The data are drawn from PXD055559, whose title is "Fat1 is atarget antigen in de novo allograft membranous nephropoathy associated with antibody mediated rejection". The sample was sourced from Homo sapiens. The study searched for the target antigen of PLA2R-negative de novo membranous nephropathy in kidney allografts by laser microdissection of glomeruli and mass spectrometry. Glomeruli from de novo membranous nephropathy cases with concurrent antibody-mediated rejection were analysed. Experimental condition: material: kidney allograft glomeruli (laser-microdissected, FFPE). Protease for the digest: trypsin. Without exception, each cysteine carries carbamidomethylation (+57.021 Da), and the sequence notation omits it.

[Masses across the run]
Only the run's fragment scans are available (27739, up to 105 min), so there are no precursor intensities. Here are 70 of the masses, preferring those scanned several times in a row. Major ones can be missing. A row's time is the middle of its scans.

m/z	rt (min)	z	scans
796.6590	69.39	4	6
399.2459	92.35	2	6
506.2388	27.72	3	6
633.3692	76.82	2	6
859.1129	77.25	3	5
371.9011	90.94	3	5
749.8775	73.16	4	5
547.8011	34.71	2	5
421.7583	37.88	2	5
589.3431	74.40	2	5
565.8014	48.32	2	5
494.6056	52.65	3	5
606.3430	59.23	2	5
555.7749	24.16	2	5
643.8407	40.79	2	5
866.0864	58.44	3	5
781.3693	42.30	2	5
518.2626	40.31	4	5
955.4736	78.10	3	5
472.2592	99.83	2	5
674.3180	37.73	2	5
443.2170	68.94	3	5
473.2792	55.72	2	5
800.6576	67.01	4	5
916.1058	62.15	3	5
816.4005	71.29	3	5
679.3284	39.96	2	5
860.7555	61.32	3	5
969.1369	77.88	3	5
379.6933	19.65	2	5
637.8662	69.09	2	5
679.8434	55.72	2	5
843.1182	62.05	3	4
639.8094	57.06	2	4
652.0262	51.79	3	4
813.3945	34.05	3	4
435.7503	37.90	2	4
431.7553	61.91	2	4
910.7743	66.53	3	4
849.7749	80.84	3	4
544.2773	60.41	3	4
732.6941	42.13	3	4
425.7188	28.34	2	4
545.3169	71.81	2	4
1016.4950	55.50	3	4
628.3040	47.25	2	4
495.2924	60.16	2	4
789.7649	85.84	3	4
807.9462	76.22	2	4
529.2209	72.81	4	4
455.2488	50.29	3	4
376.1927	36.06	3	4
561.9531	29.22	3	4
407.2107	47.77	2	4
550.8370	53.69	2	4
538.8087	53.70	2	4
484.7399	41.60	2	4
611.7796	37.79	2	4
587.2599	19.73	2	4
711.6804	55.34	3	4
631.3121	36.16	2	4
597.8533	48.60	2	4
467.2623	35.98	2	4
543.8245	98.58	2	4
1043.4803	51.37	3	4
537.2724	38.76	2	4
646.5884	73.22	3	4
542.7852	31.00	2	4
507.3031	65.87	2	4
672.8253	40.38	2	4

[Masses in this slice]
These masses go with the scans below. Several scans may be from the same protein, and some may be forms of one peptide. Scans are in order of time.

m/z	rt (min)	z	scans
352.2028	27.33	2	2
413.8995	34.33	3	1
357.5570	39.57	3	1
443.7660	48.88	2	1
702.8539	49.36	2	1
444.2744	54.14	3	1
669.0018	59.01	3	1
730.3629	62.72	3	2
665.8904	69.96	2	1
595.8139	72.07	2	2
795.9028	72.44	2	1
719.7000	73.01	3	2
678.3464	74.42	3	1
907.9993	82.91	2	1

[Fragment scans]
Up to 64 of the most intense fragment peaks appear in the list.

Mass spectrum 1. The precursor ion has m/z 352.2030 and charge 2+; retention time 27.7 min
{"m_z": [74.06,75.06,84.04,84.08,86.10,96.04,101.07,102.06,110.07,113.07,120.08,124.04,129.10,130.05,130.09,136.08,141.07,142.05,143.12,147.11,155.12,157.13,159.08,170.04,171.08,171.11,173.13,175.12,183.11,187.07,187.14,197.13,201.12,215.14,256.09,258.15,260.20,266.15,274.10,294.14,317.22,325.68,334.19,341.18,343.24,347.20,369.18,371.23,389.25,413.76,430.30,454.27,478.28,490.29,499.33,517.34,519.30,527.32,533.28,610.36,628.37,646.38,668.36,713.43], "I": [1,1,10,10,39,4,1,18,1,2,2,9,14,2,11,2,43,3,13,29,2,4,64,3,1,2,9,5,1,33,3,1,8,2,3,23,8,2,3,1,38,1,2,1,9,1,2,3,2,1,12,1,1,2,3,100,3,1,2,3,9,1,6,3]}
Ranking:
* GESLGIK | 99%
From: Cysteine and glycine-rich protein 1 (CSRP1, P21291)
Peak assignments: y1+ +K 147.11; y2+ +I 260.20; y3+ +G 317.22; y4+ +L 430.30; y5+ +S 517.34; y6+ +E 646.38; b2+ +GE 187.07; b3+ +S 274.10; y1-H2O+ 129.10; y1-NH3+ 130.09; y5-H2O+ 499.33; y6-H2O+ 628.37; b3-H2O+ 256.09; b4-H2O+ 369.18; a2+ 159.08; int LG-CO 143.12; int LG 171.11; int SL-CO 173.13; int SL-H2O 183.11; int SL 201.12; int SLG 258.15; int SLGI 371.23; imm. E-H2O 84.04; imm. K-NH3 84.08; imm. L/I 86.10; imm. E 102.06

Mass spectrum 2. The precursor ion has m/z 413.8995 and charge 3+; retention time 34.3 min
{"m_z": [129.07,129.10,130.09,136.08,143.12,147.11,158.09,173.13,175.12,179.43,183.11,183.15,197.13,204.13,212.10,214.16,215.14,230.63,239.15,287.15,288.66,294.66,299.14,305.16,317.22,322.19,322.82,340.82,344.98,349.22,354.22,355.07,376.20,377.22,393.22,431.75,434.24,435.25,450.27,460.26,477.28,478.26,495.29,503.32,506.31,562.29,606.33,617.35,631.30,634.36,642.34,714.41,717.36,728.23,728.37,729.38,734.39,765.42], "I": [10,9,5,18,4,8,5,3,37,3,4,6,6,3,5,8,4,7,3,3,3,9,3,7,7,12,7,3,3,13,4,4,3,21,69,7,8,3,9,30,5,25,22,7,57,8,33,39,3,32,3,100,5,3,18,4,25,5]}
Ranking:
* K(me2)GYTQQLAFR | 75%
From: Complement C3 (C3, P01024), if the peptide is right
Peak assignments: y1+ +R 175.12; y2+ +F 322.19; y3+ +A 393.22; y4+ +L 506.31; y5+ +Q 634.36; b2+ +K(me2)G 214.16; b3+ +Y 377.22; b4+ +T 478.26; b5+ +Q 606.33; b6+ +Q 734.39; y1-NH3+ 158.09; y2-NH3+ 305.16; y3-NH3+ 376.20; b2-NH3+ 197.13; b4-H2O+ 460.26; b4-H2O++ 230.63; b5-H2O++ 294.66; b6-NH3+ 717.36; a3+ 349.22; a4+ 450.27; imm. Y 136.08

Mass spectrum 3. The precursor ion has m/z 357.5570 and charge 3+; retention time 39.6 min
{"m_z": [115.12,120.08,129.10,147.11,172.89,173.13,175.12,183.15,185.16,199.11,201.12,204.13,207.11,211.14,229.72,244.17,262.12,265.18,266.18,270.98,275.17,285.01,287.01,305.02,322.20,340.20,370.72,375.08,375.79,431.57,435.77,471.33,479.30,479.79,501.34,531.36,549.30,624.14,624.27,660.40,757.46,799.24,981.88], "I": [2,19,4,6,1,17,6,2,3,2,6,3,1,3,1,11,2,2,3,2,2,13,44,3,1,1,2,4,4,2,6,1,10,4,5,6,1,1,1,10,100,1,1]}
Ranking:
* ISLPESLK(me2)R | 85%
From: Complement C3 (C3, P01024)
Peak assignments: y1+ +R 175.12; y4+ +SLK(me2) 531.36; y4++ 266.18; y5+ +E 660.40; y6+ +P 757.46; y7++ +L 435.77; b2+ +IS 201.12; y6-NH3++ 370.72; a2+ 173.13; int LP-CO 183.15; int LP 211.14

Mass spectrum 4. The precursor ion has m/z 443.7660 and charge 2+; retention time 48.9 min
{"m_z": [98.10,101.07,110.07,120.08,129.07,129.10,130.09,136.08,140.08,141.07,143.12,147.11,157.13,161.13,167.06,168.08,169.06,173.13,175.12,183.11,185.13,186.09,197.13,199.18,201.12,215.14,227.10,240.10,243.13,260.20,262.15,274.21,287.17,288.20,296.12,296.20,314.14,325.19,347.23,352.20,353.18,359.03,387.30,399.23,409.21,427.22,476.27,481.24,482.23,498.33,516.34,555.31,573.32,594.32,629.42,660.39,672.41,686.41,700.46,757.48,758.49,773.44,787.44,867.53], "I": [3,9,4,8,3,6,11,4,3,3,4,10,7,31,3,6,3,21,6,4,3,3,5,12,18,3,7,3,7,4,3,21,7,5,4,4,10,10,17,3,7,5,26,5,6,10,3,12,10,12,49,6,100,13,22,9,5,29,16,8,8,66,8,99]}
Compared with scan 3, the neutral mass is about 184.13 Da lighter. The peaks in common include scan 3's b2+. Shifted by that mass: that scan's y4+ to 347.23 (y3+ here), y5+ to 476.27 (y4+ here), y6+ to 573.32 (y5+ here).
Ranking:
* ISLPESLK | 99%
From: Complement C3 (C3, P01024) (or a close relative)
Peak assignments: y1+ +K 147.11; y2+ +L 260.20; y3+ +S 347.23; y4+ +E 476.27; y5+ +P 573.32; y5++ 287.17; y6+ +L 686.41; y7+ +S 773.44; b2+ +IS 201.12; y1-H2O+ 129.10; y1-NH3+ 130.09; y5-H2O+ 555.31; b2-H2O+ 183.11; b3-H2O+ 296.20; a2+ 173.13; int PES-H2O 296.12; int PES 314.14; int SLPE 427.22

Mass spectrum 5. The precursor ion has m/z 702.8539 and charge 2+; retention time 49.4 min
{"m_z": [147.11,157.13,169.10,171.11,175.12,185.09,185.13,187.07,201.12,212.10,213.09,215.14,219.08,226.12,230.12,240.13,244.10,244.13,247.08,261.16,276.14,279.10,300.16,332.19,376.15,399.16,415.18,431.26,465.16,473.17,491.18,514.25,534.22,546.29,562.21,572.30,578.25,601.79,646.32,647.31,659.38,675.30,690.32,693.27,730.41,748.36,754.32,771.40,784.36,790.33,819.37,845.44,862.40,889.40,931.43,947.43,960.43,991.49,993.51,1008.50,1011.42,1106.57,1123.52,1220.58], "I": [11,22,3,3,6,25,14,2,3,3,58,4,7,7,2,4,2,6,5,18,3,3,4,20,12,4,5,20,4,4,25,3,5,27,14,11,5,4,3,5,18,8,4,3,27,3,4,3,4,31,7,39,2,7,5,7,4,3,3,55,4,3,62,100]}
Ranking:
* LAPDYDALDVANK | 99%
From: Large ribosomal subunit protein uL23 (RPL23A, P62750)
Peak assignments: y1+ +K 147.11; y2+ +N 261.16; y3+ +A 332.19; y4+ +V 431.26; y5+ +D 546.29; y6+ +L 659.38; y7+ +A 730.41; y8+ +D 845.44; y9+ +Y 1008.50; y10+ +D 1123.52; y11+ +P 1220.58; y12++ +A 646.32; b2+ +LA 185.13; b6+ 675.30; y2-NH3+ 244.13; y11-H2O++ 601.79; a2+ 157.13; a6+ 647.31; int AP 169.10; int VA 171.11; int PD-CO 185.09; int DA 187.07; int PD 213.09; int DY 279.10; int DAL 300.16; int PDY 376.15; int DALD 415.18; int DYDA 465.16; int PDYD 491.18; int PDYDA 562.21

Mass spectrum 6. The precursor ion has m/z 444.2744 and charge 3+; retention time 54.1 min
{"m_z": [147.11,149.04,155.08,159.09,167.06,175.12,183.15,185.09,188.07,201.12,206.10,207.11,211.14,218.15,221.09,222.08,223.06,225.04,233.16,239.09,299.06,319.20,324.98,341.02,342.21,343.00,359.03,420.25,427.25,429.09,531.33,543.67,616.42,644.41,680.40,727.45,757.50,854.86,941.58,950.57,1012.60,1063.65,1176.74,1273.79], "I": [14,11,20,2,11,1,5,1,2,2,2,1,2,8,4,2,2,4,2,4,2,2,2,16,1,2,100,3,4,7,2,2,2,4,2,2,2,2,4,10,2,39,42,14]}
Ranking:
* GPLLNK(me2)FLTTAK | 90%
From: Complement C3 (C3, P01024)
Peak assignments: y1+ +K 147.11; y2+ +A 218.15; y3+ +T 319.20; y4+ +T 420.25; y6+ +FL 680.40; y8+ +NK(me2) 950.57; y9+ +L 1063.65; y10+ +L 1176.74; y11+ +P 1273.79; b2+ +GP 155.08; y2-NH3+ 201.12; int PL-CO 183.15; int PL 211.14; int LNK(me2)F 531.33

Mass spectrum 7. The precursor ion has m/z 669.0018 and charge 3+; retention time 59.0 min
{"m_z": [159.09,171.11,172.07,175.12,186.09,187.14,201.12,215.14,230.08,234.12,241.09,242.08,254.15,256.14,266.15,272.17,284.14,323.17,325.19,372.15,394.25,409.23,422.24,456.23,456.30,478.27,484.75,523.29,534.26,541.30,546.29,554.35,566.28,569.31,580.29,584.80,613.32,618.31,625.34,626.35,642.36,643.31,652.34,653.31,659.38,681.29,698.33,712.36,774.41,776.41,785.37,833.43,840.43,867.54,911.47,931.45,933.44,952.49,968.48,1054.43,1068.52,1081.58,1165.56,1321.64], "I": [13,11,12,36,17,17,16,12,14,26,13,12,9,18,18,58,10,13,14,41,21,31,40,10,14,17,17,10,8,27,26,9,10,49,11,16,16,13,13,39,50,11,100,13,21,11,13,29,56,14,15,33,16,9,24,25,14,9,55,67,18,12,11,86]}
Ranking:
* NFGPK(me2)GFGFGQGAGALVHSE | 35%
From: Cysteine and glycine-rich protein 1 (CSRP1, P21291), if the peptide is right
Peak assignments: y3+ +HSE 372.15; y7+ 712.36; y9+ +GA 840.43; y10+ +Q 968.48; y10++ 484.75; b7+ 776.41; b8+ +G 833.43; b11+ +FGQ 1165.56; a2+ 234.12

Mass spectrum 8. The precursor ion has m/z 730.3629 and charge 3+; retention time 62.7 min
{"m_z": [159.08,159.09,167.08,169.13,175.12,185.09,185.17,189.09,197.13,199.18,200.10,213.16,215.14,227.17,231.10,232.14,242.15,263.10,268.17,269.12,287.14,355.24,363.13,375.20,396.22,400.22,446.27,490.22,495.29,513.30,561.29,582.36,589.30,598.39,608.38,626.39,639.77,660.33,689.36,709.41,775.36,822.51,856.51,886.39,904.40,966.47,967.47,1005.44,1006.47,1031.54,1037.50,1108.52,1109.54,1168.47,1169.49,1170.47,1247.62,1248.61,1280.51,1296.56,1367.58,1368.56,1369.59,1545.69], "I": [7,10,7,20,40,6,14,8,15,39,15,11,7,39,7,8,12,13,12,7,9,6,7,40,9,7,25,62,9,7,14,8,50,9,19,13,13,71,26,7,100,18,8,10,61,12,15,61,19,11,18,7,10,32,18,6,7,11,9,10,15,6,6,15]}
Ranking:
* ILLQGTPVAQM(diox)TEDAVDAER | 90%
From: Complement C3 (C3, P01024)
Peak assignments: y1+ +R 175.12; y3+ +AE 375.20; y4+ +D 490.22; y5+ +V 589.30; y6+ +A 660.33; y7+ +D 775.36; y8+ +E 904.40; y9+ +T 1005.44; y10+ +M(diox) 1168.47; y11+ +Q 1296.56; y12+ +A 1367.58; b2+ +IL 227.17; b6+ 626.39; b8+ +PV 822.51; y2-NH3+ 287.14; y8-H2O+ 886.39; y11-H2O++ 639.77; y14-H2O+ 1545.69; b6-H2O+ 608.38; a2+ 199.18; a6+ 598.39; int GT 159.08; int PV-CO 169.13; int PV 197.13; int AQ 200.10; int TE 231.10; int LQ 242.15; int PVA 268.17; int LLQ 355.24; int AQM(diox) 363.13; int PVAQ 396.22; int LQGT 400.22

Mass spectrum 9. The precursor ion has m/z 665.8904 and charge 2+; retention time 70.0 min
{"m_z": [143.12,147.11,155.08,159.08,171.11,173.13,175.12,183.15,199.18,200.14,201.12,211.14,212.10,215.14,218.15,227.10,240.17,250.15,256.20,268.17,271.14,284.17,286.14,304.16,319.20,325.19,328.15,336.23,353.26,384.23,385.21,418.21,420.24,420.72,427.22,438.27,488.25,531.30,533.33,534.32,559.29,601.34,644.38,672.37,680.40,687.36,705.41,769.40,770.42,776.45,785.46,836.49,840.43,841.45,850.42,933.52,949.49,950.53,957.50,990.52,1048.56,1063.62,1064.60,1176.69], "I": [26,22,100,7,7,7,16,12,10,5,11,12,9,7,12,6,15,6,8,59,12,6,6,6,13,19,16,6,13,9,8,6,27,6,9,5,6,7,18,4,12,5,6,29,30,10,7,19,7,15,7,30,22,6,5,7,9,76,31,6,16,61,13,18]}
The same neutral mass as scan 6, at another charge, but 16 min later. A modification may sit on another residue here, which would move the fragments between the two sites. The peaks in common include scan 6's b2+, y1+, y2+, y3+, y4+ and y6+.
Ranking:
* GPLLNK(fo)FLTTAK | 90%
From: Complement C3 (C3, P01024)
Peak assignments: y1+ +K 147.11; y2+ +A 218.15; y3+ +T 319.20; y4+ +T 420.24; y5+ +L 533.33; y6+ +F 680.40; y7+ +K(fo) 836.49; y8+ +N 950.53; y9+ +L 1063.62; y10+ +L 1176.69; b2+ +GP 155.08; b3+ +L 268.17; y2-H2O+ 200.14; y2-NH3+ 201.12; b3-H2O+ 250.15; a3+ 240.17; int PL-CO 183.15; int PL 211.14; int LT 215.14; int NK(fo) 271.14; int K(fo)F 304.16; int LNK(fo) 384.23; int NK(fo)F 418.21; int PLLN 438.27

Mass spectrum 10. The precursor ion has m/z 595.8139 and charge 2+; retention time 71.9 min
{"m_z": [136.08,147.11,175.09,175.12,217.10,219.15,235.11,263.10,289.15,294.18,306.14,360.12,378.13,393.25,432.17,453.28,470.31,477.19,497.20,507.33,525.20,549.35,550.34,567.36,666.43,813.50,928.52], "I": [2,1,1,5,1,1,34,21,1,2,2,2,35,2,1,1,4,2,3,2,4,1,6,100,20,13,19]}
Ranking:
* DFDFVPPVVR | 99%
From: Complement C3 (C3, P01024)
Peak assignments: y1+ +R 175.12; y4+ +PVV 470.31; y5+ +P 567.36; y6+ +V 666.43; y7+ +F 813.50; y8+ +D 928.52; b2+ +DF 263.10; b3+ +D 378.13; b4+ +F 525.20; y4-NH3+ 453.28; y5-NH3+ 550.34; b3-H2O+ 360.12; a2+ 235.11; a4+ 497.20; int VPP 294.18; int VPPV 393.25

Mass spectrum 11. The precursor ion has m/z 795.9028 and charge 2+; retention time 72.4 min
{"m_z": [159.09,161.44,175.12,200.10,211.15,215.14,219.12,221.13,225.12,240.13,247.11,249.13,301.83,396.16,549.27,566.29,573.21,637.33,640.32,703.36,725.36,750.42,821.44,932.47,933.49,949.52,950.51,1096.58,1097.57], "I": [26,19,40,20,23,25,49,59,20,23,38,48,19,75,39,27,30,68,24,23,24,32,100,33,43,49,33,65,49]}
Ranking:
* TFM(ox)VFQALAQYQK | 99%
From: Complement C3 (C3, P01024)
Peak assignments: y4+ 566.29; y5+ +A 637.33; y6+ +L 750.42; y7+ +A 821.44; y8+ +Q 949.52; y9+ +F 1096.58; b2+ +TF 249.13; b3+ +M(ox) 396.16; y4-NH3+ 549.27; y8-NH3+ 932.47; a2+ 221.13; int QA 200.10; int M(ox)V-CO 219.12; int M(ox)V 247.11

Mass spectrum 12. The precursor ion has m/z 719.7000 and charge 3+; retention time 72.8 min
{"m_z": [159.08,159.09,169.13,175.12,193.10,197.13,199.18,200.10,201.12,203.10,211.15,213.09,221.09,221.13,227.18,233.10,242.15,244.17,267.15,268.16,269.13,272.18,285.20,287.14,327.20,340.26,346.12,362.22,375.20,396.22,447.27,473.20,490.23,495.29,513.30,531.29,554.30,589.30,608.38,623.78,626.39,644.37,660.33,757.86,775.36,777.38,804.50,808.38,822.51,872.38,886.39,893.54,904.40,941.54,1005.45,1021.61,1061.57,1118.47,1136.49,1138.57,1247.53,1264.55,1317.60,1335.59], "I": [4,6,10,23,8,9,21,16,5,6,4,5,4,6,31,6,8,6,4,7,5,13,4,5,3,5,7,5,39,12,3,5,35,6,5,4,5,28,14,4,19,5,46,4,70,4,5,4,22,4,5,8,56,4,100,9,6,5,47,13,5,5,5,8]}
Against scan 8, the neutral mass is about 31.99 Da lighter. Recurring here: that scan's y1+, y3+, y4+, y5+, y6+, y7+, y8+ and y9+. Shifted by that mass: that scan's y10+ to 1136.49, y11+ to 1264.55, y12+ to 1335.59.
Ranking:
* ILLQGTPVAQMTEDAVDAER | 99%
From: Complement C3 (C3, P01024)
Peak assignments: y1+ +R 175.12; y3+ +AE 375.20; y4+ +D 490.23; y5+ +V 589.30; y6+ +A 660.33; y7+ +D 775.36; y8+ +E 904.40; y9+ +T 1005.45; y10+ +M 1136.49; y11+ +Q 1264.55; y12+ +A 1335.59; b2+ +IL 227.18; b3+ +L 340.26; b6+ +QGT 626.39; b8+ +PV 822.51; b9+ +A 893.54; b10+ +Q 1021.61; y2-NH3+ 287.14; y4-NH3+ 473.20; y8-H2O+ 886.39; y11-NH3+ 1247.53; y11-H2O++ 623.78; b6-H2O+ 608.38; b8-H2O+ 804.50; a2+ 199.18; int GT 159.08; int PV-CO 169.13; int PV 197.13; int AQ 200.10; int MT 233.10; int LQ 242.15; int TED 346.12; int PVAQ 396.22

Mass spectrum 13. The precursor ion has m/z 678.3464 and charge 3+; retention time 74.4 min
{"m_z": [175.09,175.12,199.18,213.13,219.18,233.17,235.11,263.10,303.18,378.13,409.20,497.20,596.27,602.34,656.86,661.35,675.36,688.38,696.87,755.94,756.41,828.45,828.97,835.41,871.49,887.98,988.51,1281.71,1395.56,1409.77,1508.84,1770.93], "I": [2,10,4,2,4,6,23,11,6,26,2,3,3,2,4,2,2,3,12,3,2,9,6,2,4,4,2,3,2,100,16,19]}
Ranking:
* DFDFVPP(ox)VVRWLNEQR | 30%
* DFDFVPPVVRW(ox)LNEQR | 5%
Localization is not certain.
From: Complement C3 (C3, P01024), if the peptide is right
Peak assignments, assuming the first: y1+ +R 175.12; y2+ +Q 303.18; y10++ 656.86; y11+ +P 1409.77; y12+ +V 1508.84; y13++ +F 828.45; y14+ +D 1770.93; b2+ +DF 263.10; b3+ +D 378.13; y11-NH3++ 696.87; a2+ 235.11

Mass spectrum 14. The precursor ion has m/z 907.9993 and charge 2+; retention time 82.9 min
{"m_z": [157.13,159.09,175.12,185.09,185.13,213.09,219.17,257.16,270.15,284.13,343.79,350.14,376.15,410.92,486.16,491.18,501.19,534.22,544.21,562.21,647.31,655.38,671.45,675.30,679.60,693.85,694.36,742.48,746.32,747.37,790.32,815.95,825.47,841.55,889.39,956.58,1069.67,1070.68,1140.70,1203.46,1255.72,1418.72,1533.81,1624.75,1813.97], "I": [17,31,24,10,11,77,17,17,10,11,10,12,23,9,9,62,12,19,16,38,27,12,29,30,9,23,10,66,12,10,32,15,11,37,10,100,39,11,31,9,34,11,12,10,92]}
Relative to scan 5, the neutral mass is about 410.29 Da heavier. Recurring here: scan 5's b2+ and b6+. Shifted by that mass: that scan's y2+ to 671.45 (y6+ here), y3+ to 742.48 (y7+ here), y4+ to 841.55 (y8+ here), y5+ to 956.58 (y9+ here), y6+ to 1069.67 (y10+ here).
Ranking:
* LAPDYDALDVANK(me)IGII | 65%
From: Large ribosomal subunit protein uL23 (RPL23A, P62750), if the peptide is right
Peak assignments: y6+ 671.45; y7+ +A 742.48; y8+ +V 841.55; y9+ +D 956.58; y10+ +L 1069.67; y11+ +A 1140.70; y12+ +D 1255.72; y14+ +DY 1533.81; y15++ +P 815.95; b2+ +LA 185.13; b6+ 675.30; b7+ +A 746.32; a2+ 157.13; a6+ 647.31; int APD 284.13; int PDY 376.15; int PDYD 491.18; int PDYDA 562.21

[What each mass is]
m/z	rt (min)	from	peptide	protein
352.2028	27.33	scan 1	GESLGIK	CSRP1
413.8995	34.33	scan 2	K(me2)GYTQQLAFR (uncertain)	C3, if the peptide is right
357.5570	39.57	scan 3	ISLPESLK(me2)R	C3
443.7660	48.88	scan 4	ISLPESLK	C3 (or a close relative)
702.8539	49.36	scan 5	LAPDYDALDVANK	RPL23A
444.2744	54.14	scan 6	GPLLNK(me2)FLTTAK	C3
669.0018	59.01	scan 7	NFGPK(me2)GFGFGQGAGALVHSE (only a guess)	CSRP1, if the peptide is right
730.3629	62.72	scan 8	ILLQGTPVAQM(diox)TEDAVDAER	C3
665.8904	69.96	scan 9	GPLLNK(fo)FLTTAK	C3
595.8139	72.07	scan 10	DFDFVPPVVR	C3
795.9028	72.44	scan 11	TFM(ox)VFQALAQYQK	C3
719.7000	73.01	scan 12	ILLQGTPVAQMTEDAVDAER	C3
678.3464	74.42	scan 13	DFDFVPP(ox)VVRWLNEQR (only a guess)	C3, if the peptide is right
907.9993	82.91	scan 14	LAPDYDALDVANK(me)IGII (uncertain)	RPL23A, if the peptide is right

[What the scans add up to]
- Scans 3, 4, 6, 8, 9, 10, 11 and 12: 6 peptides of Complement C3 (C3, P01024). These scans cover residues 282-290, 980-999, 1204-1215, 1245-1254 and 1272-1284 of its 1663 residues. 1 of the peptides could also come from a close relative. Scans 2 and 13 may belong here too.